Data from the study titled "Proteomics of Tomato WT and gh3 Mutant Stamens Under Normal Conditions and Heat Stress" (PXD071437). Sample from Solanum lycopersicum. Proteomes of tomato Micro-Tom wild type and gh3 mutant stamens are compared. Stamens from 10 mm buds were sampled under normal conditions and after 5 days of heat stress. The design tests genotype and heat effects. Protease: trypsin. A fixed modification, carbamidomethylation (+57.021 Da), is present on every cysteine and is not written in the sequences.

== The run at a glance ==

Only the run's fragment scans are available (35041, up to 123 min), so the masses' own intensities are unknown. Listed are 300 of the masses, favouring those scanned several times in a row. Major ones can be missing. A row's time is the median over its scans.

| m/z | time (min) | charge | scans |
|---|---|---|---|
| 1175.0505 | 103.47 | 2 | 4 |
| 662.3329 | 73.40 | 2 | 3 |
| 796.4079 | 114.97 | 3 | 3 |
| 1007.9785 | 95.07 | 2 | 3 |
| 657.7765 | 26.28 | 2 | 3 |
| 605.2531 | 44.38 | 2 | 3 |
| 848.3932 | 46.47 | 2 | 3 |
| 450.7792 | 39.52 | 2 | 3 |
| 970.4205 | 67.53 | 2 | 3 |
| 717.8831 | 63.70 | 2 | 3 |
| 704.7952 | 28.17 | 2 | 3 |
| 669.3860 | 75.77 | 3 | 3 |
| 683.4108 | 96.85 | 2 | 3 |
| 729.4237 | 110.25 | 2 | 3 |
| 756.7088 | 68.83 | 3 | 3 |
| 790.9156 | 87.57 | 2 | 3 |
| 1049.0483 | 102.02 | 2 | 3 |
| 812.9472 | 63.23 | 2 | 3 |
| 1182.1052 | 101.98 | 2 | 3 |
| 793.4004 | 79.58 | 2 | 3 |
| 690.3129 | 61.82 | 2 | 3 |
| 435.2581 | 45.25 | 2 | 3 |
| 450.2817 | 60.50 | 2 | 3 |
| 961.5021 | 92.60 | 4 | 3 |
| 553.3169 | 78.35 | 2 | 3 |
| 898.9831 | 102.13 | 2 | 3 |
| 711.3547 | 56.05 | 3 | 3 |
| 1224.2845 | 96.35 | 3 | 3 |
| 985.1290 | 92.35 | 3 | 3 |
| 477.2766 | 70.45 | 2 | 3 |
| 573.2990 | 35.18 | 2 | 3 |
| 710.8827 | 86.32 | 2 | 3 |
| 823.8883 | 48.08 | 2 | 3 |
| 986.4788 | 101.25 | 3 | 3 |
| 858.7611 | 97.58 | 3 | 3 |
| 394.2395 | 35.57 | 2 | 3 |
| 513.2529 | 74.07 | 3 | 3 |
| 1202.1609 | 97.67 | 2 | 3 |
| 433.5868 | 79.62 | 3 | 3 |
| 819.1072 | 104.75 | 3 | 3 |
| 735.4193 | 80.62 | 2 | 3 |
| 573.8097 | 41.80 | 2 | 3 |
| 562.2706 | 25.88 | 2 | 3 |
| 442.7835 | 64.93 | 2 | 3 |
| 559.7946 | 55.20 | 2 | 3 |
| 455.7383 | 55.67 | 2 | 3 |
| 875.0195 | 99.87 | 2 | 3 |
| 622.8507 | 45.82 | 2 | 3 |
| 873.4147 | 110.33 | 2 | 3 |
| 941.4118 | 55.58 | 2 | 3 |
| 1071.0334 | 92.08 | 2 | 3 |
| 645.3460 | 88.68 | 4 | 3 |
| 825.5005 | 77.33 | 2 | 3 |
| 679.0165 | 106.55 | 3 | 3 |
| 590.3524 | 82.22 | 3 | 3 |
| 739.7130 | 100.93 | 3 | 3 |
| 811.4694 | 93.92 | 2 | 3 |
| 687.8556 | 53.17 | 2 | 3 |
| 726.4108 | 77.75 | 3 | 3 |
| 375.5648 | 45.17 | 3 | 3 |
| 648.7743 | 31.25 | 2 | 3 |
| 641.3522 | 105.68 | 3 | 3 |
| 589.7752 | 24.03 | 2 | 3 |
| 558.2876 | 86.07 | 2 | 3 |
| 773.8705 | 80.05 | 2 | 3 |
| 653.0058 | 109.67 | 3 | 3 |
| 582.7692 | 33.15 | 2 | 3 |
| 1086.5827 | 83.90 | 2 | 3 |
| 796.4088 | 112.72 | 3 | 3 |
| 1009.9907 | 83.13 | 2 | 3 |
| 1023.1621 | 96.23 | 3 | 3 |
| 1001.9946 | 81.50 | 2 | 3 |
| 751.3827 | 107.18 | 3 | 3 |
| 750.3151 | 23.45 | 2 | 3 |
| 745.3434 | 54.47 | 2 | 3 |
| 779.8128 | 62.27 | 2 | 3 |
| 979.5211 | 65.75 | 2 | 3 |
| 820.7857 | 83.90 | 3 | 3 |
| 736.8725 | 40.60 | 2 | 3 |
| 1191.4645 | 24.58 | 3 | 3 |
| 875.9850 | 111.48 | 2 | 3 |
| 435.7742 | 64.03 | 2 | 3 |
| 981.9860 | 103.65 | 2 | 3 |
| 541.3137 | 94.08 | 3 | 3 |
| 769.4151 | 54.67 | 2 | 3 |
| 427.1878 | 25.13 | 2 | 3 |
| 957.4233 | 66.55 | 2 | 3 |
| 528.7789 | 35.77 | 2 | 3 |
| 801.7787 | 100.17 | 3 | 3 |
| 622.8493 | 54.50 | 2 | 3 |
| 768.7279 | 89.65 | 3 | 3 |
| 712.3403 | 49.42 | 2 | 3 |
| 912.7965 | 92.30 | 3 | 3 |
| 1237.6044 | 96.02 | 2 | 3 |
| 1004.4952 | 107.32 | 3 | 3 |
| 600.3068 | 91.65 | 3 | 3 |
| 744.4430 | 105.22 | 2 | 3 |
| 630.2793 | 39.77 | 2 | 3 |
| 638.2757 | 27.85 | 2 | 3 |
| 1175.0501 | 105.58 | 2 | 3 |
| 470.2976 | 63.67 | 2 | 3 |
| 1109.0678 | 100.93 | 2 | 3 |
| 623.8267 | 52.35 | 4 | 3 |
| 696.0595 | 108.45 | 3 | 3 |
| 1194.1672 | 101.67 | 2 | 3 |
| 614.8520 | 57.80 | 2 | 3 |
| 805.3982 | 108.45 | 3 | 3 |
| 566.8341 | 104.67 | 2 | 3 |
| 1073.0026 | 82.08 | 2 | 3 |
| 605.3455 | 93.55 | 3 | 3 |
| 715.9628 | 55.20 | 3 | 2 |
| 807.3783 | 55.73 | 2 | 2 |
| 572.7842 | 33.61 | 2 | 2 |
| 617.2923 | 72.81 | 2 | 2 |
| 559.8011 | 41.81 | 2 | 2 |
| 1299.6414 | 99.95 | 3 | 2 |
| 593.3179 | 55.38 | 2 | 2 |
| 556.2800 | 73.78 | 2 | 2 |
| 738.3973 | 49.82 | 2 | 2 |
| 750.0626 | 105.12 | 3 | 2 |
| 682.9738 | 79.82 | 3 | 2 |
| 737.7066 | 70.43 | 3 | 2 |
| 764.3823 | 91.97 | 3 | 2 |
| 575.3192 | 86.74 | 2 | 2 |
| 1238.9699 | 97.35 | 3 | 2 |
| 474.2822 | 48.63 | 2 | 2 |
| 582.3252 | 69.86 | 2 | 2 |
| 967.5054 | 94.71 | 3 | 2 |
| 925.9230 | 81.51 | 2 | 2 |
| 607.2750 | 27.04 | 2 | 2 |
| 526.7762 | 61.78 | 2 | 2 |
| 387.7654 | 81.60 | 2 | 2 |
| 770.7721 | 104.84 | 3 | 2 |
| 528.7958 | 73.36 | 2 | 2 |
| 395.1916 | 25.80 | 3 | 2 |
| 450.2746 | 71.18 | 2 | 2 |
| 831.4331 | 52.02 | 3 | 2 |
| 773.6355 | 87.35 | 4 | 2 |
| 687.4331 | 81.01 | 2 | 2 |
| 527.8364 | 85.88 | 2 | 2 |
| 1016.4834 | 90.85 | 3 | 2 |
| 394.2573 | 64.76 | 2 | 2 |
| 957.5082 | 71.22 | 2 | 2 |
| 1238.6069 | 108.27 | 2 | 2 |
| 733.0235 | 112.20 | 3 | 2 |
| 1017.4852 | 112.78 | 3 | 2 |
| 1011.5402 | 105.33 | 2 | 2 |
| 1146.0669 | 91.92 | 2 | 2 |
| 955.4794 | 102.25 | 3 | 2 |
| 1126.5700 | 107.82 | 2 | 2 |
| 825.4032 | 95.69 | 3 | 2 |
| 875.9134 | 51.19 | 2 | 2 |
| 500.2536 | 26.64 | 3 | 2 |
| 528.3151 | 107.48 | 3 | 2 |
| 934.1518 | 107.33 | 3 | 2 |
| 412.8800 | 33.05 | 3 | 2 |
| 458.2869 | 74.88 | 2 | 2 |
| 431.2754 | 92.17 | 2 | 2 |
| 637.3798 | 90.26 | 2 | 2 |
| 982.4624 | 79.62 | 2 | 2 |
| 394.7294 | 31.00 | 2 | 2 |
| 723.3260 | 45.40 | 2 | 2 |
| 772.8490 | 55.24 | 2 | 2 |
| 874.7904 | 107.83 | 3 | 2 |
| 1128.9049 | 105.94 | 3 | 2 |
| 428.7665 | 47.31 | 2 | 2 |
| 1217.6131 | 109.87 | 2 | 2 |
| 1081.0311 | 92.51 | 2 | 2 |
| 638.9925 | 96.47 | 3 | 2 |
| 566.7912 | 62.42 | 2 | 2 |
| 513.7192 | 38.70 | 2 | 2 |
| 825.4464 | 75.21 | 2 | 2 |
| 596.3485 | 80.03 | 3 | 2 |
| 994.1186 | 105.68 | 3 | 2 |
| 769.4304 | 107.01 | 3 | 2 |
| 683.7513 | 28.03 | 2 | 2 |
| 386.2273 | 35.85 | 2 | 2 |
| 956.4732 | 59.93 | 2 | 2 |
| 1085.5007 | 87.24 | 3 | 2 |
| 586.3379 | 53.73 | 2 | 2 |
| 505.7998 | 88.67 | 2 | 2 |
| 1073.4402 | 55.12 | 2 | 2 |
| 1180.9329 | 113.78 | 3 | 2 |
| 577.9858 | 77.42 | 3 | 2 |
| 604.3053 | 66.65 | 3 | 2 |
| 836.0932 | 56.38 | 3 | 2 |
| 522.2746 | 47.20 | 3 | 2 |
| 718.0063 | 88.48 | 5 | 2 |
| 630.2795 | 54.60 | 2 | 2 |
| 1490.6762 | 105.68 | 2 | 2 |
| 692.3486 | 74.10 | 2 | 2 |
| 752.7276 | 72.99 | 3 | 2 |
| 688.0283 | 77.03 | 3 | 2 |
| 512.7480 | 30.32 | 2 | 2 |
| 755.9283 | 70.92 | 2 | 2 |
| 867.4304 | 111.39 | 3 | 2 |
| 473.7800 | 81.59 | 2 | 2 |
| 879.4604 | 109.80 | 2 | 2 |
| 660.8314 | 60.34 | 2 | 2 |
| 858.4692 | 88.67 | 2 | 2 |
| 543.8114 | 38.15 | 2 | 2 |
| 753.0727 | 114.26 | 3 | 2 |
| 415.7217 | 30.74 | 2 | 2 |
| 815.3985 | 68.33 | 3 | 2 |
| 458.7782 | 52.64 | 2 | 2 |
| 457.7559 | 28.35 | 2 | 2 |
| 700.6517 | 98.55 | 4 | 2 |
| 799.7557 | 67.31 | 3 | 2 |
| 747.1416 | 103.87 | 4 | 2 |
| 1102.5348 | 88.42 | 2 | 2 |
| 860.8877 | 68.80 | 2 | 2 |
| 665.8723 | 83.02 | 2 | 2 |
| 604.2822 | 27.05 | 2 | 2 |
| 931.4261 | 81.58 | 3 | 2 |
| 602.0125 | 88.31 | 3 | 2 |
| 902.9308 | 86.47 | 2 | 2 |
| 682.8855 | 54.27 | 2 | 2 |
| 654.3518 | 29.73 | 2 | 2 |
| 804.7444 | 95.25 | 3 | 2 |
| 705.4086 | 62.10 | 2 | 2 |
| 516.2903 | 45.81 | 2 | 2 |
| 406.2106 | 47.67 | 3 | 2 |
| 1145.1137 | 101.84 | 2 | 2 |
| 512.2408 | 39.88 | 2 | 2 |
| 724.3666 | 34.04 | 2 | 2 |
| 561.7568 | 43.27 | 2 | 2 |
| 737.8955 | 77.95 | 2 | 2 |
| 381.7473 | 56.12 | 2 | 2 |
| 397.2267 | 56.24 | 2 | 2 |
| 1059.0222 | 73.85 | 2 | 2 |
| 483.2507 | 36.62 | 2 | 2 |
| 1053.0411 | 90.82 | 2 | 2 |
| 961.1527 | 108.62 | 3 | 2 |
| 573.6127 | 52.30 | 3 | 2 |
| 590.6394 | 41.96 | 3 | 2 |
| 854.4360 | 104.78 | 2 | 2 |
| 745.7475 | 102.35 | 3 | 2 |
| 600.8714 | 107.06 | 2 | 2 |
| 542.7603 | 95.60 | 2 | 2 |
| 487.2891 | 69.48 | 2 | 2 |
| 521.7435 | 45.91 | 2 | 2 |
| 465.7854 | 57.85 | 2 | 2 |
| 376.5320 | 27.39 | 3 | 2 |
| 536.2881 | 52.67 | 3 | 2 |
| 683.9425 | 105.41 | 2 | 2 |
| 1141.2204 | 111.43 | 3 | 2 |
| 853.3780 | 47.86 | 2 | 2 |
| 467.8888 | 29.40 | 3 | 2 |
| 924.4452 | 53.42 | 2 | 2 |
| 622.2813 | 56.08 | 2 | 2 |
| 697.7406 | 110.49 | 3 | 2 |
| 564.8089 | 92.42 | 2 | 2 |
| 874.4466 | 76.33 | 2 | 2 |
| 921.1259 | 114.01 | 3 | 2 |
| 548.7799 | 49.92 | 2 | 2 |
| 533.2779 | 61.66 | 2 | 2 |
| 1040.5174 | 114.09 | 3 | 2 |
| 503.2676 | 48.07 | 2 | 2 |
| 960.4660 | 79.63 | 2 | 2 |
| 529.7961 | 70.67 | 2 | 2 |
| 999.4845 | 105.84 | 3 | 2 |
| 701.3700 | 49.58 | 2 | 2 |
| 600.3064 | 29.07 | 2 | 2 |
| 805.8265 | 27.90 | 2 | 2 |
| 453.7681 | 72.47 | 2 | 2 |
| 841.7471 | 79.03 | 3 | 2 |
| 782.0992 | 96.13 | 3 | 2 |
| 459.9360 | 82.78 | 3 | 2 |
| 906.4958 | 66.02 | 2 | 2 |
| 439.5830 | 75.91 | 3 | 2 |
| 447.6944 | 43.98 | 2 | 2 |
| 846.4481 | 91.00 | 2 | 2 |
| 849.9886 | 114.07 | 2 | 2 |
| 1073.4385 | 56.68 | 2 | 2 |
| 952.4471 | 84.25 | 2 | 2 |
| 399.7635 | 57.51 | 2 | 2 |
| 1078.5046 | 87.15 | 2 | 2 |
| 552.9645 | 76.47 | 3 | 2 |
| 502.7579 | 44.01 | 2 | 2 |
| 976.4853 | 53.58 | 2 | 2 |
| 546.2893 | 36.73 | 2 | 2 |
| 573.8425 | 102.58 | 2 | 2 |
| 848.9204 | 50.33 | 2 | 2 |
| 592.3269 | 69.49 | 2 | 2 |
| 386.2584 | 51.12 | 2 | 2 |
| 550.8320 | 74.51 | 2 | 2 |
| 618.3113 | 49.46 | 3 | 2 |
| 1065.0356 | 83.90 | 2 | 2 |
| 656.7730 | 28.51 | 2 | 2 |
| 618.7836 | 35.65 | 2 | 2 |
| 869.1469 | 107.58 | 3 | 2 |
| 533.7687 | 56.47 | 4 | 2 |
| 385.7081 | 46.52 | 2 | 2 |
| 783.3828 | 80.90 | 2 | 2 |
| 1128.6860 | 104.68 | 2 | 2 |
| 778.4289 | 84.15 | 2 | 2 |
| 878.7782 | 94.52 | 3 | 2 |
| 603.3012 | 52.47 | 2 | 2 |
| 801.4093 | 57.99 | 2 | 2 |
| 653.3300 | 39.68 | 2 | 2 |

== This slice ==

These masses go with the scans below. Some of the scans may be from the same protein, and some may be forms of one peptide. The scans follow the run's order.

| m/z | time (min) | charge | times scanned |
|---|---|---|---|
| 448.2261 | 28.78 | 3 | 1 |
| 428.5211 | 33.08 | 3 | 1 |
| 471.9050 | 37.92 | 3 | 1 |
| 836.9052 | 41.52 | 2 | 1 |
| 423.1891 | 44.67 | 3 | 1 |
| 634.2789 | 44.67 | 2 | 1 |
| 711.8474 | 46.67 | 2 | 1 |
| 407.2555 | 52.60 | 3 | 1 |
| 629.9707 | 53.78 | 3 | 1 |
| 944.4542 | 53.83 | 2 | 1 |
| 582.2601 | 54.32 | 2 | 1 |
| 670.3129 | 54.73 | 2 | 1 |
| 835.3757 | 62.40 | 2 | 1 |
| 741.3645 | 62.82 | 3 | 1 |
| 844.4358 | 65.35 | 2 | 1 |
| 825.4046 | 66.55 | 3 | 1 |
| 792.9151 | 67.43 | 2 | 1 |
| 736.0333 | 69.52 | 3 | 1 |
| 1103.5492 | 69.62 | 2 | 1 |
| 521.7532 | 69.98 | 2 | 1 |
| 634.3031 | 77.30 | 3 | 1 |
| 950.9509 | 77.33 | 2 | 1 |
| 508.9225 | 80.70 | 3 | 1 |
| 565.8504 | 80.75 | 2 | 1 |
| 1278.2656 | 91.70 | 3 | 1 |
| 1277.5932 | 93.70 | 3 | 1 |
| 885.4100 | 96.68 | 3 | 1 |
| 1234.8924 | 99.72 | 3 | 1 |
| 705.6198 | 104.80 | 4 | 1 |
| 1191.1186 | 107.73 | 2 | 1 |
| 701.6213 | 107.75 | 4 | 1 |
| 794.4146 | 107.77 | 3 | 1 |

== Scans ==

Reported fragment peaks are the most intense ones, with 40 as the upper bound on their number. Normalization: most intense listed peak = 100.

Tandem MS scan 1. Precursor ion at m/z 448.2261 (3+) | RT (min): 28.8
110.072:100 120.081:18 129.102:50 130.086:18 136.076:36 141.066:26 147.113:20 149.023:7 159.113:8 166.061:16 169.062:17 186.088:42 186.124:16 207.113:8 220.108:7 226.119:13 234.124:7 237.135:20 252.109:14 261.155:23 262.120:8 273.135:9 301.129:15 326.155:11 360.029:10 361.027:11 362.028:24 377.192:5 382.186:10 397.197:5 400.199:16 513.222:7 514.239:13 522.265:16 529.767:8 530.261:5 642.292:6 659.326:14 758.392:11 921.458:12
Annotated peaks: 147.113 y1 +K, 261.155 y2 +N, 522.265 y4 +NF, 659.326 y5 +H, 758.392 y6 +V, 921.458 y7 +Y, 529.767 y8²⁺ +H, 186.088 b2 +AN, 129.102 y1-H2O, 130.086 y1-NH3, 642.292 y5-NH3, 169.062 b2-NH3, 234.124 int. NF-CO, 237.135 int. VH, 252.109 int. HN, 262.120 int. NF, 273.135 int. HY-CO, 301.129 int. HY, 400.199 int. VHY, 513.222 int. HNFN, 514.239 int. NVHY, 110.072 imm(H), 120.081 imm(F), 136.076 imm(Y)
Candidate: ANVHYVHNFNK
Match probability: 99%

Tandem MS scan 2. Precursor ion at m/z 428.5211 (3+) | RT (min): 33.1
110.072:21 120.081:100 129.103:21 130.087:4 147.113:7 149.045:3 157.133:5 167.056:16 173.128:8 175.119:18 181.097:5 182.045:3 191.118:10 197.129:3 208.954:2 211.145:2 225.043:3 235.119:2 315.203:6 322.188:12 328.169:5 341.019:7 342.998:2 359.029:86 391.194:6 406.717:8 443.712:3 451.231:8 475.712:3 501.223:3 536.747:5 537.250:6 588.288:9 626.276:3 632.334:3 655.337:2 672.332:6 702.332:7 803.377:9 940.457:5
Annotated peaks: 175.119 y1 +R, 322.188 y2 +F, 451.231 y3 +E, 588.288 y4 +H, 702.332 y5 +N, 803.377 y6 +T, 475.712 y7²⁺ +M(+15.99), 443.712 y7-CH4SO²⁺, 191.118 a2, 110.072 imm(H), 120.081 imm(F)
Candidate: FADM(+15.99)TNHEFR
Match probability: 99%

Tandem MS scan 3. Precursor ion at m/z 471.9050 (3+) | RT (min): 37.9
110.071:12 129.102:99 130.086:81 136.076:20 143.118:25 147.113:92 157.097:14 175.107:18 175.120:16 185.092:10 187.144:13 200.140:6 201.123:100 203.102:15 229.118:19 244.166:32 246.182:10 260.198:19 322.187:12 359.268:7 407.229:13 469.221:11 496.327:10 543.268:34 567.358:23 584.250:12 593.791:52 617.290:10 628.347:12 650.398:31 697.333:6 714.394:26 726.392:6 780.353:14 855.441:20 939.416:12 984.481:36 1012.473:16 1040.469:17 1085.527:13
Annotated peaks: 147.113 y1 +K, 407.229 y3 +PY, 726.392 y5 +RY, 855.441 y6 +E, 984.481 y7 +E, 1085.527 y8 +T, 543.268 y8²⁺, 593.791 y9²⁺ +T, 129.102 y1-H2O, 130.086 y1-NH3, 200.140 a3, 136.076 imm(Y)
Candidate: GGITTEERYPYK
Match probability: 99%

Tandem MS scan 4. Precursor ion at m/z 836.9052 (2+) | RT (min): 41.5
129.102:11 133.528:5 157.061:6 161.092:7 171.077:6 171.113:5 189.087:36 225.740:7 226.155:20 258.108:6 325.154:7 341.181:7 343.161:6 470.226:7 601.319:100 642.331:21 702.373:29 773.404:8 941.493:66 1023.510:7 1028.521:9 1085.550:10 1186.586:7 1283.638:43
Annotated peaks: 601.319 y5, 702.373 y6 +T, 773.404 y7 +A, 941.493 y9 +PA, 1028.521 y10 +S, 1085.550 y11 +G, 1186.586 y12 +T, 1283.638 y13 +P, 642.331 y13²⁺, 189.087 b2 +TS, 171.077 b2-H2O, 258.108 b3-H2O, 161.092 a2, 226.155 int. PK, 341.181 int. PKD, 343.161 int. PTGS, 470.226 int. PKDE
Candidate: TSSNPTGSPAATPKDEL
Match probability: 99%

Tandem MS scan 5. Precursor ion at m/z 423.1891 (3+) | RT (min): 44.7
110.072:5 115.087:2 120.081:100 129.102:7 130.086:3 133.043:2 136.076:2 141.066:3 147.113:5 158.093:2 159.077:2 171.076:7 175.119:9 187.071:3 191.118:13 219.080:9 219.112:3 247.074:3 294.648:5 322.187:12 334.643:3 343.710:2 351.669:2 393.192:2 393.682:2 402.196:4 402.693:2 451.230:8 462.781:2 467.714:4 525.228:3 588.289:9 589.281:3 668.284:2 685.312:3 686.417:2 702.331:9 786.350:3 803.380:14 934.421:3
Relative to scan 2, the neutral mass is about 16.00 Da lighter. Recurring here: that scan's y1, y2, y3, y4, y5 and y6. Moved by the same mass, divided by the ion's charge: that scan's y7²⁺ to 467.714.
Annotated peaks: 175.119 y1 +R, 322.187 y2 +F, 451.230 y3 +E, 588.289 y4 +H, 294.648 y4²⁺, 702.331 y5 +N, 351.669 y5²⁺, 803.380 y6 +T, 402.196 y6²⁺, 934.421 y7 +M, 467.714 y7²⁺, 525.228 y8²⁺ +D, 219.112 b2 +FA, 158.093 y1-NH3, 685.312 y5-NH3, 786.350 y6-NH3, 393.192 y6-H2O²⁺, 393.682 y6-NH3²⁺, 191.118 a2, 159.077 int. AD-CO, 187.071 int. AD, 219.080 int. DM-CO, 247.074 int. DM, 110.072 imm(H), 120.081 imm(F)
Candidate: FADMTNHEFR
Match probability: 99%

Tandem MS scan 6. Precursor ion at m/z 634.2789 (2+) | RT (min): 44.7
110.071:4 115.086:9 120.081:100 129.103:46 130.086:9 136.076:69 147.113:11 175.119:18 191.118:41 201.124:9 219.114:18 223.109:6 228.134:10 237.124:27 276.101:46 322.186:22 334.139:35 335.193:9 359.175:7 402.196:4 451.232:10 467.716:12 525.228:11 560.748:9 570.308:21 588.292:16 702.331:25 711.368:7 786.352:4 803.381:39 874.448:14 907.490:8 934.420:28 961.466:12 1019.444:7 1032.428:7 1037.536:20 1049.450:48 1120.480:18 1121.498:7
Same neutral mass as scan 5, at another charge and at about the same time. Shared peaks include scan 5's y3, y4, y5, y6, y6²⁺, y7, y7²⁺ and y8²⁺.
Annotated peaks: 175.119 y1 +R, 322.186 y2 +F, 451.232 y3 +E, 588.292 y4 +H, 702.331 y5 +N, 803.381 y6 +T, 402.196 y6²⁺, 934.420 y7 +M, 467.716 y7²⁺, 1049.450 y8 +D, 525.228 y8²⁺, 1120.480 y9 +A, 560.748 y9²⁺, 219.114 b2 +FA, 334.139 b3 +D, 786.352 y6-NH3, 1032.428 y8-NH3, 191.118 a2, 110.071 imm(H), 120.081 imm(F)
Candidate: FADMTNHEFR
Match probability: 99%
Likely co-fragmented peptide: AAYSYYNVSTK/2 at m/z 633.80, with 147.113 y1, 335.193 y3, 711.368 y6, 961.466 y8, 1019.444 b9

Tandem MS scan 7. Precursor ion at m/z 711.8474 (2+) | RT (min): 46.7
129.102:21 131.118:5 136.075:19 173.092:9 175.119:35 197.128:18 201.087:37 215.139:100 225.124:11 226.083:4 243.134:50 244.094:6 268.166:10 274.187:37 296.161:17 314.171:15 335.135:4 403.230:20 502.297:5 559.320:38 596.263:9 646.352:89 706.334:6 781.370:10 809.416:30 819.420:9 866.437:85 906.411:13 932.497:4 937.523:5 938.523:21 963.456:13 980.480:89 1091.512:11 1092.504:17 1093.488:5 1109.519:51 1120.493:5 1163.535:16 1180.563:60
Annotated peaks: no ion series assigned
Candidate: none found

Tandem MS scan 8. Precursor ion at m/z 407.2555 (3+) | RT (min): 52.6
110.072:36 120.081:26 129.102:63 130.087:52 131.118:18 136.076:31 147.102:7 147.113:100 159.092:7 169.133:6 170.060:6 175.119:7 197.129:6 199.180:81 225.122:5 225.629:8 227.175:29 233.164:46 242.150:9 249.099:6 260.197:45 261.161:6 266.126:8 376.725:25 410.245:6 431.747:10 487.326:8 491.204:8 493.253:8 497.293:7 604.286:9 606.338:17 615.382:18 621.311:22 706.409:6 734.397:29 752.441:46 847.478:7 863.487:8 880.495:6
Annotated peaks: 147.113 y1 +K, 260.197 y2 +L, 487.326 y4 +NI, 615.382 y5 +Q, 752.441 y6 +H, 376.725 y6²⁺, 880.495 y7 +Q, 497.293 y8²⁺ +L, 227.175 b2 +IL, 847.478 b7, 129.102 y1-H2O, 130.087 y1-NH3, 199.180 a2, 242.150 int. LQ, 266.126 int. QH, 493.253 int. HQNI, 110.072 imm(H)
Candidate: ILLQHQNILK
Match probability: 99%

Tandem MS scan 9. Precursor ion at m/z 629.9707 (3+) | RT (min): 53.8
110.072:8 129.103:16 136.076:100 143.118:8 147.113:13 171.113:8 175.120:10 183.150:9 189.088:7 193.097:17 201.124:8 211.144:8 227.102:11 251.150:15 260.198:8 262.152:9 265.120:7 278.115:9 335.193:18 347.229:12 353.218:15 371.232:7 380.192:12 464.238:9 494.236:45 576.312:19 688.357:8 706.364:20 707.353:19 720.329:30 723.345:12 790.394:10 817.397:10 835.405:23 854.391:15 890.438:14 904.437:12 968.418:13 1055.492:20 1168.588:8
Annotated peaks: 147.113 y1 +K, 335.193 y3 +TS, 464.238 y4 +E, 706.364 y6 +EL, 835.405 y7 +E, 1055.492 y9 +GY, 1168.588 y10 +L, 251.150 b2 +IH, 380.192 b3 +E, 494.236 b4 +N, 720.329 b6 +PE, 890.438 b8 +LG, 129.103 y1-H2O, 688.357 y6-H2O, 817.397 y7-H2O, 143.118 int. LG-CO, 171.113 int. LG, 189.088 int. TS, 227.102 int. PE, 110.072 imm(H), 136.076 imm(Y)
Candidate: IHENPELGYEELETSK
Match probability: 99%

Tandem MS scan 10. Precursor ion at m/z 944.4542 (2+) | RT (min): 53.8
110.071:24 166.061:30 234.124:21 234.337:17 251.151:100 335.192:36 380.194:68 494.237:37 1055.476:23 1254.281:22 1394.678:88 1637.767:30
The same neutral mass as scan 9, in a different charge state and at about the same time. The peaks in common include scan 9's b2, b3, b4, y3 and y9.
Annotated peaks: 335.192 y3 +TSK, 1055.476 y9, 1394.678 y12 +PEL, 1637.767 y14 +EN, 251.151 b2 +IH, 380.194 b3 +E, 494.237 b4 +N, 110.071 imm(H)
Candidate: IHENPELGYEELETSK
Match probability: 90%

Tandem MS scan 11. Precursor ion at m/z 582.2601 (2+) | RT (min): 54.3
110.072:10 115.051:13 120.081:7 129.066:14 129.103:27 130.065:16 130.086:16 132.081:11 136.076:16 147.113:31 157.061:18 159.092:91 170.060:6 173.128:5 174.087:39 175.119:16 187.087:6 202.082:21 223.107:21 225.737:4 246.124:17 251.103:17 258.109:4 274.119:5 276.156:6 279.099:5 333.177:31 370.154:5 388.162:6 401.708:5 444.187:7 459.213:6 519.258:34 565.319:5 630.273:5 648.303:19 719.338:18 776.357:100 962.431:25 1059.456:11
Annotated peaks: 147.113 y1 +K, 276.156 y2 +E, 333.177 y3 +G, 519.258 y4 +W, 648.303 y5 +E, 719.338 y6 +A, 776.357 y7 +G, 962.431 y8 +W, 202.082 b2 +NS, 388.162 b3 +W, 129.103 y1-H2O, 130.086 y1-NH3, 370.154 b3-H2O, 174.087 a2, 129.066 int. GA, 246.124 int. SW-CO, 258.109 int. GAE, 274.119 int. SW, 444.187 int. WGAE, 159.092 imm(W)
Candidate: NSWGAEWGEK
Match probability: 99%

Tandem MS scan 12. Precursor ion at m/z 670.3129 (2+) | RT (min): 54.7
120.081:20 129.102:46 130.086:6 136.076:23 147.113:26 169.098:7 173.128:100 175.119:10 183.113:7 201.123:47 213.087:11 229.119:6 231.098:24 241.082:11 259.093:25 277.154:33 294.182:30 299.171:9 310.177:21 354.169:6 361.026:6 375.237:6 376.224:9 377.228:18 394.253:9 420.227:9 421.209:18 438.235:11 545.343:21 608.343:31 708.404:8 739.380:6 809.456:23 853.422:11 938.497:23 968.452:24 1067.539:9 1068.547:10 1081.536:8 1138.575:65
Annotated peaks: 147.113 y1 +K, 310.177 y2 +Y, 438.235 y3 +Q, 608.343 y5 +GI, 739.380 y6 +M, 853.422 y7 +N, 968.452 y8 +D, 1081.536 y9 +L, 259.093 b2 +EE, 129.102 y1-H2O, 130.086 y1-NH3, 420.227 y3-H2O, 421.209 y3-NH3, 241.082 b2-H2O, 354.169 b3-H2O, 231.098 a2, 299.171 int. GIQ, 136.076 imm(Y)
Candidate: EELDNMGIQYK
Match probability: 99%
Likely co-fragmented peptide: TVAEETYGIVTR/2 at m/z 669.85, with 175.119 y1, 201.123 b2, 375.237 y3, 545.343 y5, 708.404 y6, 809.456 y7, 938.497 y8, 1067.539 y9, 1138.575 y10

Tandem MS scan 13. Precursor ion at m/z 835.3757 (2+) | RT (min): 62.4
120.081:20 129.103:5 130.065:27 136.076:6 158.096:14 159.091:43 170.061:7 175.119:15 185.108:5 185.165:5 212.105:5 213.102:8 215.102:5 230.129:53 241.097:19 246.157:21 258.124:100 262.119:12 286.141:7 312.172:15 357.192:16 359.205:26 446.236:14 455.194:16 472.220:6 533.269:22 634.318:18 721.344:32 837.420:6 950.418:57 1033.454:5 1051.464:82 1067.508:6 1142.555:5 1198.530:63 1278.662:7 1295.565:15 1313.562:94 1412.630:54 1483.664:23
Annotated peaks: 175.119 y1 +R, 359.205 y3 +PS, 446.236 y4 +S, 533.269 y5 +S, 634.318 y6 +T, 721.344 y7 +S, 950.418 y9 +DN, 1051.464 y10 +T, 1198.530 y11 +F, 1313.562 y12 +D, 1412.630 y13 +V, 1483.664 y14 +A, 258.124 b2 +WA, 357.192 b3 +V, 472.220 b4 +D, 1033.454 y10-H2O, 230.129 a2, 215.102 int. VD, 286.141 int. AVD, 120.081 imm(F), 159.091 imm(W)
Candidate: WAVDFTDNSTSSPSR
Match probability: 99%

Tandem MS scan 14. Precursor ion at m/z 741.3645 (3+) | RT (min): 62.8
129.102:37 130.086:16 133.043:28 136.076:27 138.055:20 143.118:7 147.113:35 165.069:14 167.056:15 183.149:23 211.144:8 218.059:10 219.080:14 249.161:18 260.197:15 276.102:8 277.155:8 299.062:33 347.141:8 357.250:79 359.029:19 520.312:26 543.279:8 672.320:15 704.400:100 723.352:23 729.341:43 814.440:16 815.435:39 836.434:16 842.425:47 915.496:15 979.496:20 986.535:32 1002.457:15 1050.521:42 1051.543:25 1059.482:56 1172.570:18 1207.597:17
Annotated peaks: 147.113 y1 +K, 260.197 y2 +I, 357.250 y3 +P, 520.312 y4 +Y, 704.400 y6 +PS, 979.496 y8 +M(+15.99)Q, 1050.521 y9 +A, 543.279 b5, 672.320 b6 +E, 729.341 b7 +G, 842.425 b8 +L, 1002.457 b9 +C, 1059.482 b10 +G, 1172.570 b11 +I, 129.102 y1-H2O, 130.086 y1-NH3, 814.440 y7-H2O, 815.435 y7-NH3, 915.496 y8-CH4SO, 986.535 y9-CH4SO, 211.144 b2-NH3, 218.059 int. CG, 219.080 int. AM(+15.99), 276.102 int. M(+15.99)Q, 347.141 int. AM(+15.99)Q, 133.043 imm(C(cam)), 136.076 imm(Y)
Candidate: KVDAEEGLCGIAM(+15.99)QPSYPIK
Match probability: 99%

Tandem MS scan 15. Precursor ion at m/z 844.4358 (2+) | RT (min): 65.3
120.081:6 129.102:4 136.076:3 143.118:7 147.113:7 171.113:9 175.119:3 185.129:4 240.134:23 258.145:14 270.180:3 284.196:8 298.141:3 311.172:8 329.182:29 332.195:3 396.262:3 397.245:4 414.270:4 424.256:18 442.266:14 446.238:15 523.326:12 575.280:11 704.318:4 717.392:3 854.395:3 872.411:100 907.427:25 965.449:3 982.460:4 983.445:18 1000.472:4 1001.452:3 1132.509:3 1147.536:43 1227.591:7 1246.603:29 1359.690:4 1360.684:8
Annotated peaks: 147.113 y1 +K, 332.195 y4 +GGA, 446.238 y6 +GG, 575.280 y7 +E, 704.318 y8 +E, 872.411 y10 +PA, 1000.472 y11 +Q, 1147.536 y12 +F, 1246.603 y13 +V, 1359.690 y14 +L, 258.145 b3 +GTV, 329.182 b4 +A, 442.266 b5 +L, 129.102 y1-H2O, 854.395 y10-H2O, 982.460 y11-H2O, 983.445 y11-NH3, 240.134 b3-H2O, 311.172 b4-H2O, 424.256 b5-H2O, 523.326 b6-H2O, 414.270 a5, 143.118 int. VA-CO, 171.113 int. VA, 185.129 int. AL, 284.196 int. VAL, 298.141 int. PAE, 120.081 imm(F)
Candidate: GTVALVFQPAEEGGGGAK
Match probability: 99%

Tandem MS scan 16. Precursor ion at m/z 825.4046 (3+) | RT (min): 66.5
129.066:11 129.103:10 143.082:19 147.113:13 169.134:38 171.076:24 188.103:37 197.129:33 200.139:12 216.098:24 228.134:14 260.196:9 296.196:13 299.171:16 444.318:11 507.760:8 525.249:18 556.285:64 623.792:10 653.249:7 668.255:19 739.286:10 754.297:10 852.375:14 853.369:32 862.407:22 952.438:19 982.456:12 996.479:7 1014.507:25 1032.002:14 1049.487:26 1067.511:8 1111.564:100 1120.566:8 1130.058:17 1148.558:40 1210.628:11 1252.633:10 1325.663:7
Annotated peaks: 147.113 y1 +K, 260.196 y2 +L, 444.318 y4 +AL, 1014.507 y9, 507.760 y9²⁺, 1111.564 y10 +P, 556.285 y10²⁺, 1210.628 y11 +V, 1325.663 y12 +D, 982.456 y18²⁺, 1032.002 y19²⁺ +V, 1130.058 y21²⁺ +PV, 216.098 b2 +NT, 129.103 y1-H2O, 623.792 b12-H2O²⁺, 188.103 a2, 169.134 int. PV-CO, 197.129 int. PV, 296.196 int. PVV, 668.255 int. PPNDED
Candidate: NTPVVSIDGHEDVPPNDEDALLK
Match probability: 90%

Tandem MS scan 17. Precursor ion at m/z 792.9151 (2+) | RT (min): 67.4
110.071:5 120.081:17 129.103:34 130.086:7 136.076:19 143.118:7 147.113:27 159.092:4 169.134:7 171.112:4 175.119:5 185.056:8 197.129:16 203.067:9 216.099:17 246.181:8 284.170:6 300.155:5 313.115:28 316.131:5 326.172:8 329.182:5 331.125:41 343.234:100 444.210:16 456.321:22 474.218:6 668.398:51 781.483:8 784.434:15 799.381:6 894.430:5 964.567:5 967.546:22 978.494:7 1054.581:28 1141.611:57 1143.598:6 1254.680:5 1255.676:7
Annotated peaks: 147.113 y1 +K, 246.181 y2 +V, 343.234 y3 +P, 456.321 y4 +I, 668.398 y6 +PD, 781.483 y7 +L, 967.546 y9 +GE, 1054.581 y10 +S, 1141.611 y11 +S, 203.067 b2 +DS, 331.125 b3 +Q, 444.210 b4 +L, 129.103 y1-H2O, 130.086 y1-NH3, 185.056 b2-H2O, 313.115 b3-H2O, 169.134 int. PV-CO, 197.129 int. PV, 216.099 int. SQ, 300.155 int. GEL, 326.172 int. LPD, 329.182 int. SQL
Candidate: DSQLSSGELPDIPVK
Match probability: 90%

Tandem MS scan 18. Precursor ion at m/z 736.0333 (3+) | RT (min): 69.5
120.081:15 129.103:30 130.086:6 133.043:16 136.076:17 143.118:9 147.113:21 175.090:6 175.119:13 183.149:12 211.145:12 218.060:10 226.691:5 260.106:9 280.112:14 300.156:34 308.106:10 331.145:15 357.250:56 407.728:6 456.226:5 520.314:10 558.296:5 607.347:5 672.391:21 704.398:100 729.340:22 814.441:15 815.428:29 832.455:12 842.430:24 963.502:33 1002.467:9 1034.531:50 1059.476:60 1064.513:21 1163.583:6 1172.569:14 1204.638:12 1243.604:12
Relative to scan 14, the neutral mass is about 15.99 Da lighter. Recurring here: that scan's b8, b9, b10, b11, y1, y3, y4 and y6. Shifted by that mass: that scan's y8 to 963.502, y9 to 1034.531.
Annotated peaks: 147.113 y1 +K, 357.250 y3 +PI, 520.314 y4 +Y, 607.347 y5 +S, 704.398 y6 +P, 832.455 y7 +Q, 963.502 y8 +M, 1034.531 y9 +A, 1204.638 y11 +GI, 729.340 b7, 842.430 b8 +L, 1002.467 b9 +C, 1059.476 b10 +G, 1172.569 b11 +I, 1243.604 b12 +A, 129.103 y1-H2O, 130.086 y1-NH3, 814.441 y7-H2O, 815.428 y7-NH3, 407.728 y7-H2O²⁺, 211.145 b2-NH3, 218.060 int. CG, 260.106 int. MQ, 300.156 int. EGL, 331.145 int. GLC, 558.296 int. PSYPI, 133.043 imm(C(cam)), 136.076 imm(Y)
Candidate: KVDAEEGLCGIAMQPSYPIK
Match probability: 99%

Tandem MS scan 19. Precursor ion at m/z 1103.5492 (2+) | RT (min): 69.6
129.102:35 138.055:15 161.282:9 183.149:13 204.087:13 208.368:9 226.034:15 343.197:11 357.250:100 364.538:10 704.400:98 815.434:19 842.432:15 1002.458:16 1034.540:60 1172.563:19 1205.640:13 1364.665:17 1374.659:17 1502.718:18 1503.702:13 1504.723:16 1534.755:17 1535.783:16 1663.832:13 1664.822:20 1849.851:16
Same neutral mass as scan 18, in a different charge state and at about the same time. Shared peaks include scan 18's b8, b9, b11, y3, y6 and y9.
Annotated peaks: 357.250 y3 +PIK, 704.400 y6 +PSY, 1034.540 y9 +AMQ, 1364.665 y12 +CGI, 1534.755 y14 +GL, 1663.832 y15 +E, 343.197 b3 +KVD, 842.432 b8, 1002.458 b9 +C, 1172.563 b11 +GI, 1374.659 b13 +AM, 1502.718 b14 +Q, 1849.851 b17 +PSY, 129.102 y1-H2O, 815.434 y7-NH3, 1664.822 y15 isotope
Candidate: KVDAEEGLCGIAMQPSYPIK
Match probability: 90%

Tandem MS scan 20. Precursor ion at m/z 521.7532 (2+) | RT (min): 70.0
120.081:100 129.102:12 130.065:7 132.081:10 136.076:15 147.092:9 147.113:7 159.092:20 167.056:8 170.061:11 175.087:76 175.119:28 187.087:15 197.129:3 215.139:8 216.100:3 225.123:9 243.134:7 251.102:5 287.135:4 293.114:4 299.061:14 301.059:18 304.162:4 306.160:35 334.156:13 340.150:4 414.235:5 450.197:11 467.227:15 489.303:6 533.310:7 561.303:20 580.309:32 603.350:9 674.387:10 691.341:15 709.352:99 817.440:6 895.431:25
Annotated peaks: 175.119 y1 +R, 304.162 y2 +E, 467.227 y3 +Y, 580.309 y4 +L, 709.352 y5 +E, 895.431 y6 +W, 334.156 b2 +FW, 287.135 y2-NH3, 450.197 y3-NH3, 691.341 y5-H2O, 306.160 a2, 215.139 int. EL-CO, 225.123 int. EL-H2O, 243.134 int. EL, 293.114 int. YE, 120.081 imm(F), 136.076 imm(Y), 159.092 imm(W)
Candidate: FWELYER
Match probability: 99%

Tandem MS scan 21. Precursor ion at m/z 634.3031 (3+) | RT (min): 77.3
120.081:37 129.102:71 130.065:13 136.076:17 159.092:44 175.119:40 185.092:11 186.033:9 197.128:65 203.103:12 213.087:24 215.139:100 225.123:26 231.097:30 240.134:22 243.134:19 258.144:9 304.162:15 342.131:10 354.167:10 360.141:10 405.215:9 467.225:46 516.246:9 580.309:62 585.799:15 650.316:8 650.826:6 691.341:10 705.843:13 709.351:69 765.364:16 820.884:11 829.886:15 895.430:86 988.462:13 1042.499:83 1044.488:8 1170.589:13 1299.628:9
Against scan 20, this peptide measures about 858.40 Da heavier. The peaks in common include scan 20's y1, y2, y3, y4, y5 and y6.
Annotated peaks: 175.119 y1 +R, 304.162 y2 +E, 467.225 y3 +Y, 580.309 y4 +L, 709.351 y5 +E, 895.430 y6 +W, 1042.499 y7 +F, 1170.589 y8 +K, 585.799 y8²⁺, 1299.628 y9 +E, 650.316 y9²⁺, 765.364 y11²⁺ +TE, 829.886 y12²⁺ +E, 243.134 b2 +EL, 691.341 y5-H2O, 705.843 y10-H2O²⁺, 820.884 y12-H2O²⁺, 225.123 b2-H2O, 354.167 b3-H2O, 988.462 b8-H2O, 215.139 a2, 203.103 int. ET-CO, 213.087 int. ET-H2O, 231.097 int. ET, 240.134 int. EK-H2O, 258.144 int. EK, 342.131 int. ETE-H2O, 360.141 int. ETE, 405.215 int. EKF, 120.081 imm(F), 136.076 imm(Y), 159.092 imm(W)
Candidate: ELETEEKFWELYER
Match probability: 99%

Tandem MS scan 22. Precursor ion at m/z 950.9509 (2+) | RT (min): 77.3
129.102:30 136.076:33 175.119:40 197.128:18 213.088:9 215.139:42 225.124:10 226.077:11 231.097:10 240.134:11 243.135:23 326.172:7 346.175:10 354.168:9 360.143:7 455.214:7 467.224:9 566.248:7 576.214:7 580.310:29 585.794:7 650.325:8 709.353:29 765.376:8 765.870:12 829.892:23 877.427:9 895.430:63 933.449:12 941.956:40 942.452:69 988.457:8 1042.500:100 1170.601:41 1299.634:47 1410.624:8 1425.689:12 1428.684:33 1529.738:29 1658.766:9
The same neutral mass as scan 21, at another charge and at about the same time. Recurring here: that scan's y6, y7, y8, y8²⁺, y9, y9²⁺, y11²⁺ and y12²⁺.
Annotated peaks: 175.119 y1 +R, 467.224 y3 +YE, 580.310 y4 +L, 709.353 y5 +E, 895.430 y6 +W, 1042.500 y7 +F, 1170.601 y8 +K, 585.794 y8²⁺, 1299.634 y9 +E, 650.325 y9²⁺, 1428.684 y10 +E, 1529.738 y11 +T, 765.376 y11²⁺, 1658.766 y12 +E, 829.892 y12²⁺, 243.135 b2 +EL, 877.427 y6-H2O, 225.124 b2-H2O, 354.168 b3-H2O, 455.214 b4-H2O, 988.457 b8-H2O, 215.139 a2, 941.956 p-H2O²⁺, 942.452 p-NH3²⁺, 213.088 int. ET-H2O, 231.097 int. ET, 360.143 int. ETE, 136.076 imm(Y)
Candidate: ELETEEKFWELYER
Match probability: 99%

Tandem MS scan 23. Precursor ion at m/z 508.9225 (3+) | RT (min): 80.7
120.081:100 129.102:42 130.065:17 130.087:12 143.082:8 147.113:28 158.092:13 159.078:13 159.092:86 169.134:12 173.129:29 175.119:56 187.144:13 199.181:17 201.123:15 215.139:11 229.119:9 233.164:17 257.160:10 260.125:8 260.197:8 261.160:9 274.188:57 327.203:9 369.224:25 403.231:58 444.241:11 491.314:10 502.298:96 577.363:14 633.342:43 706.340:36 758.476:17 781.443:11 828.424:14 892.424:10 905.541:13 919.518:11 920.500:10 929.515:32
Annotated peaks: 175.119 y1 +R, 274.188 y2 +V, 403.231 y3 +E, 502.298 y4 +V, 633.342 y5 +M, 444.241 b4, 706.340 b6 +FD, 892.424 b7 +W, 158.092 y1-NH3, 257.160 y2-NH3, 201.123 int. EV-CO, 229.119 int. EV, 120.081 imm(F), 159.092 imm(W)
Candidate: KSEVFDWMVEVR
Match probability: 99%

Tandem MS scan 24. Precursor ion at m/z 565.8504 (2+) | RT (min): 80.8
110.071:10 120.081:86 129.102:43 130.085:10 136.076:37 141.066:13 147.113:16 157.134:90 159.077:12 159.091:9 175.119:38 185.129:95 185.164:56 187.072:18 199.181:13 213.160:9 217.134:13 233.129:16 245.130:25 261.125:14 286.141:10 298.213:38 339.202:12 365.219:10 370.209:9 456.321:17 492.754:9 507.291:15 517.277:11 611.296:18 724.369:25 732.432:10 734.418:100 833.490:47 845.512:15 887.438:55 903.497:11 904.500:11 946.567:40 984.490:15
Annotated peaks: 147.113 y1 +K, 365.219 y3 +FA, 507.291 y5 +AA, 339.202 y7²⁺ +GI, 734.418 y8 +G, 833.490 y9 +V, 946.567 y10 +L, 185.129 b2 +AI, 298.213 b3 +L, 129.102 y1-H2O, 130.085 y1-NH3, 157.134 a2, 185.164 int. LV-CO, 213.160 int. LV, 120.081 imm(F)
Candidate: AILVGGIAAFAK
Match probability: 99%

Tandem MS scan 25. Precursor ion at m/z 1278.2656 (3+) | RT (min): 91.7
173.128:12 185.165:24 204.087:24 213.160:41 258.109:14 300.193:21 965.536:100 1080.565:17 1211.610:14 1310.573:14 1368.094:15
Annotated peaks: 965.536 y8, 1080.565 y9 +D, 1211.610 y10 +M, 213.160 b2 +LV, 300.193 b3 +S, 185.165 a2, 258.109 int. EQ
Candidate: LVSLSEQELVDCDTTENQGCNGGLMDPAFDFIKK at M+2
Match probability: 50%
Close rivals: LVSLSEQELVDCDTTENQGCN(+0.98)GGLMDPAFDFIKK at M+1 10%
Either deamidation, or the instrument picked a heavier isotope.

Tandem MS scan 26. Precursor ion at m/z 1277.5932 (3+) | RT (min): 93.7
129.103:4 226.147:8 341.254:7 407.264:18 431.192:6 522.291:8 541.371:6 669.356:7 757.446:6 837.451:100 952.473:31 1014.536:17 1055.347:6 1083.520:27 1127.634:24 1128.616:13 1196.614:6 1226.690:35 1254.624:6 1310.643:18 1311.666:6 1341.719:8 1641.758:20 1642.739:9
Annotated peaks: 407.264 y3 +FIK, 522.291 y4 +D, 669.356 y5 +F, 837.451 y7 +PA, 952.473 y8 +D, 1083.520 y9 +M, 1196.614 y10 +L, 1310.643 y12 +GG, 1641.758 y15 +GCN, 341.254 b3 +KLV, 541.371 b5 +SL, 757.446 b7 +SE, 1014.536 b9 +QE, 1127.634 b10 +L, 1226.690 b11 +V, 1341.719 b12 +D, 129.103 y1-H2O, 431.192 int. DPAF
Candidate: KLVSLSEQELVDCDTTENQGCNGGLMDPAFDFIK
Match probability: 90%

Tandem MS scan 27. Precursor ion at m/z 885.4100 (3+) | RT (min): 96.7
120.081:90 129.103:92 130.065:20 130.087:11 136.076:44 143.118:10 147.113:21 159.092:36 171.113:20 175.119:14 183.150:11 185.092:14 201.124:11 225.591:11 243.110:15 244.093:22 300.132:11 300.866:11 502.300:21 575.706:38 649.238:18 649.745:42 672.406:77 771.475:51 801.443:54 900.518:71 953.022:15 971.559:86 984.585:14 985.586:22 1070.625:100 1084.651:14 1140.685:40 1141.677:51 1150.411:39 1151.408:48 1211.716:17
Annotated peaks: 147.113 y1 +K, 502.300 y4 +NQI, 672.406 y6 +GI, 801.443 y7 +E, 900.518 y8 +V, 971.559 y9 +A, 1070.625 y10 +V, 244.093 b2 +DQ, 1150.411 b10, 129.103 y1-H2O, 130.087 y1-NH3, 143.118 int. VA-CO, 171.113 int. VA, 201.124 int. TV, 243.110 int. NQ, 120.081 imm(F), 159.092 imm(W), 1151.408 b10 isotope
Candidate: DQGQCGSCWAFSTVVAVEGINQIK
Match probability: 90%
Likely co-fragmented peptide: DGDDASPAPSAAGSQLAGVNVAELLVAR/3 at m/z 884.45, with 175.119 y1, 771.475 y7, 984.585 y9, 1140.685 y11, 1211.716 y12

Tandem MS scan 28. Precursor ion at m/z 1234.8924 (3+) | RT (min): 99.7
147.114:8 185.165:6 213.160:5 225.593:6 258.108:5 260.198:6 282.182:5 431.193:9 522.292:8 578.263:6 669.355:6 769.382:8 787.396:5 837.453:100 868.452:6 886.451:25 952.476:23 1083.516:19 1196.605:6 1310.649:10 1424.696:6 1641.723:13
Against scan 26, the neutral mass is about 128.10 Da lighter. The peaks in common include that scan's y4, y5, y7, y8, y9, y10, y12 and y15. Moved by the same mass: scan 26's b9 to 886.451 (b8 here).
Annotated peaks: 147.114 y1 +K, 260.198 y2 +I, 522.292 y4 +DF, 669.355 y5 +F, 837.453 y7 +PA, 952.476 y8 +D, 1083.516 y9 +M, 1196.605 y10 +L, 1310.649 y12 +GG, 1424.696 y13 +N, 1641.723 y15 +GC, 213.160 b2 +LV, 886.451 b8, 282.182 b3-H2O, 868.452 b8-H2O, 185.165 a2, 258.108 int. EQ, 431.193 int. DPAF, 578.263 int. PAFDF
Candidate: LVSLSEQELVDCDTTENQGCNGGLMDPAFDFIK
Match probability: 90%

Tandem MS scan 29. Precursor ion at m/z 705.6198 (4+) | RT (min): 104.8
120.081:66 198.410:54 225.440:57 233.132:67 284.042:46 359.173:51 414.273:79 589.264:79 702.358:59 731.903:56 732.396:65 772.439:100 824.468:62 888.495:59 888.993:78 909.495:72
Annotated peaks: 414.273 y4, 772.439 y7 +PNF, 909.495 y8 +H, 731.903 y13²⁺, 888.495 y16²⁺ +EAI, 589.264 b6, 702.358 b7 +L, 233.132 a2, 359.173 int. PNF, 120.081 imm(F), 888.993 y16²⁺ isotope
Candidate: M(+15.99)IEAGALENVEAIFGLHVHPNFPLGK
Match probability: 90%

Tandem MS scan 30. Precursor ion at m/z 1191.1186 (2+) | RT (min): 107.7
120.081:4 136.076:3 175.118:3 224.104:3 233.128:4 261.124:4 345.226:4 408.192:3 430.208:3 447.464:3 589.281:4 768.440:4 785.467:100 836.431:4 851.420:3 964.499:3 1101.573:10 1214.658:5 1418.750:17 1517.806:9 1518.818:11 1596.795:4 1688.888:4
Annotated peaks: 175.118 y1 +R, 345.226 y3 +GI, 785.467 y7, 1101.573 y11, 1214.658 y12 +I, 1418.750 y14 +GF, 1517.806 y15 +V, 261.124 b2 +YP, 408.192 b3 +F, 1596.795 b16, 768.440 y7-NH3, 233.128 a2, 430.208 int. PFAN, 120.081 imm(F), 136.076 imm(Y), 1518.818 y15 isotope
Candidate: YPFANTGIVGFIGSGDPPFVGIR
Match probability: 90%

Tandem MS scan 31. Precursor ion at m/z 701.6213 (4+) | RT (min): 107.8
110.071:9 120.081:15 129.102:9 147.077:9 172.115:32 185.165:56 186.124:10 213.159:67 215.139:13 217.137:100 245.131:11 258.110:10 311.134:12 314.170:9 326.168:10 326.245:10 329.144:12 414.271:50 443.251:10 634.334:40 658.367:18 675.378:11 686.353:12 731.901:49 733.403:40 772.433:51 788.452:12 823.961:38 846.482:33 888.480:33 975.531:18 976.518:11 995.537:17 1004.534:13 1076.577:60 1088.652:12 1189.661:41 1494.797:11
Compared with scan 29, this peptide measures about 15.99 Da lighter. Recurring here: scan 29's y4, y7, y13²⁺ and y16²⁺. Moved by the same mass: scan 29's b7 to 686.353.
Annotated peaks: 414.271 y4, 675.378 y6 +NF, 772.433 y7 +P, 658.367 y12²⁺, 731.901 y13²⁺ +F, 823.961 y15²⁺ +AI, 888.480 y16²⁺ +E, 245.131 b2 +MI, 686.353 b7, 129.102 y1-H2O, 186.124 y2-H2O, 217.137 a2, 258.110 int. EAG, 314.170 int. IEA, 329.144 int. EAGA, 110.071 imm(H), 120.081 imm(F)
Candidate: MIEAGALENVEAIFGLHVHPNFPLGK
Match probability: 90%

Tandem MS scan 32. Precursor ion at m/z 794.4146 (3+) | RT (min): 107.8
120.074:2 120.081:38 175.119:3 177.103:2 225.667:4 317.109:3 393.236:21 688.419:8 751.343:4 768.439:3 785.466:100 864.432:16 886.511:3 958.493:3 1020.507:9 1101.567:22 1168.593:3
Same neutral mass as scan 30, at another charge and at about the same time. The peaks in common include scan 30's y1, y7 and y11.
Annotated peaks: 175.119 y1 +R, 688.419 y6, 785.466 y7 +P, 393.236 y7²⁺, 1101.567 y11, 751.343 b7, 864.432 b8 +I, 1020.507 b10 +VG, 768.439 y7-NH3, 317.109 int. GSGD, 120.081 imm(F)
Candidate: YPFANTGIVGFIGSGDPPFVGIR
Match probability: 90%

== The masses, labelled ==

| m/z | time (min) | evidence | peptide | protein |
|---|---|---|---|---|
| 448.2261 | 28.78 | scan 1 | ANVHYVHNFNK | CysEP |
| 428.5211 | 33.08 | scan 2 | FADM(+15.99)TNHEFR | CysEP |
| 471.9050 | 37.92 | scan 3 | GGITTEERYPYK | CysEP |
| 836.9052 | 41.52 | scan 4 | TSSNPTGSPAATPKDEL | CysEP |
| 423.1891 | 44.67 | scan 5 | FADMTNHEFR | CysEP |
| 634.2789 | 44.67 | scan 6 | FADMTNHEFR | CysEP |
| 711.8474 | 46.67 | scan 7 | unknown | - |
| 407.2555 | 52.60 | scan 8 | ILLQHQNILK | Peptidase M20 dimerisation domain-containing protein (A0A3Q7FX70) |
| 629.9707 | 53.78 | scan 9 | IHENPELGYEELETSK | Peptidase M20 dimerisation domain-containing protein (A0A3Q7FX70) |
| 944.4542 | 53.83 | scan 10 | IHENPELGYEELETSK | Peptidase M20 dimerisation domain-containing protein (A0A3Q7FX70) |
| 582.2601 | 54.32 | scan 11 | NSWGAEWGEK | CysEP |
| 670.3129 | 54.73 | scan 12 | EELDNMGIQYK | Peptidase M20 dimerisation domain-containing protein (A0A3Q7FX70) |
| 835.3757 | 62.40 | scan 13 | WAVDFTDNSTSSPSR | ER membrane protein complex subunit 4 (A0A3Q7HK72) |
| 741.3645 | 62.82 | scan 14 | KVDAEEGLCGIAM(+15.99)QPSYPIK | CysEP |
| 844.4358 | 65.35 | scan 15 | GTVALVFQPAEEGGGGAK | Peptidase M20 dimerisation domain-containing protein (A0A3Q7FX70) |
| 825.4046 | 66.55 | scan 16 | NTPVVSIDGHEDVPPNDEDALLK | CysEP |
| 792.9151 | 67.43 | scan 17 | DSQLSSGELPDIPVK | Peptidase M20 dimerisation domain-containing protein (A0A3Q7FX70) |
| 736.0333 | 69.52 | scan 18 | KVDAEEGLCGIAMQPSYPIK | CysEP |
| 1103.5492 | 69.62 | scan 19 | KVDAEEGLCGIAMQPSYPIK | CysEP |
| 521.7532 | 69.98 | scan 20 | FWELYER | CysEP |
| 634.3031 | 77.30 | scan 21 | ELETEEKFWELYER | CysEP |
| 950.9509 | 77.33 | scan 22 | ELETEEKFWELYER | CysEP |
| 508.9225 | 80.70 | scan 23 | KSEVFDWMVEVR | Peptidase M20 dimerisation domain-containing protein (A0A3Q7FX70) |
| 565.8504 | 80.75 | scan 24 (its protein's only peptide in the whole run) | AILVGGIAAFAK | Uncharacterized protein (A0A3Q7G5T6) (rests on one peptide) |
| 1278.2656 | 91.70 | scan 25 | LVSLSEQELVDCDTTENQGCNGGLMDPAFDFIKK at M+2 (only a guess) | CysEP, if the peptide is right |
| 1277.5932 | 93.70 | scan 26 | KLVSLSEQELVDCDTTENQGCNGGLMDPAFDFIK | CysEP |
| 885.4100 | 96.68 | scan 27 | DQGQCGSCWAFSTVVAVEGINQIK | CysEP |
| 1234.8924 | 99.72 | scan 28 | LVSLSEQELVDCDTTENQGCNGGLMDPAFDFIK | CysEP |
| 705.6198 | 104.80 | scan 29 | M(+15.99)IEAGALENVEAIFGLHVHPNFPLGK | Peptidase M20 dimerisation domain-containing protein (A0A3Q7FX70) |
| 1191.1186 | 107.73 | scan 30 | YPFANTGIVGFIGSGDPPFVGIR | Peptidase M20 dimerisation domain-containing protein (A0A3Q7FX70) |
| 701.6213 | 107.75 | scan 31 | MIEAGALENVEAIFGLHVHPNFPLGK | Peptidase M20 dimerisation domain-containing protein (A0A3Q7FX70) |
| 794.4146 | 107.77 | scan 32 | YPFANTGIVGFIGSGDPPFVGIR | Peptidase M20 dimerisation domain-containing protein (A0A3Q7FX70) |

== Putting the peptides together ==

- Scans 1, 2, 3, 4, 5, 6, 11, 14, 16, 18, 19, 20, 21, 22, 26, 27 and 28: 12 peptides of KDEL-tailed cysteine endopeptidase CysEP (CysEP, A0A3Q7FR67). These scans cover residues 27-40, 63-73, 85-94, 143-166, 169-202, 205-216, 228-250, 307-316 and 324-360 of its 360 residues. Scan 25 may belong here too.
- Scans 8, 9, 10, 12, 15, 17, 23, 29, 30, 31 and 32: 8 peptides of Peptidase M20 dimerisation domain-containing protein (LOC101249161, A0A3Q7FX70). These scans cover residues 24-38, 45-56, 59-74, 78-111, 153-180 and 182-207 of its 445 residues.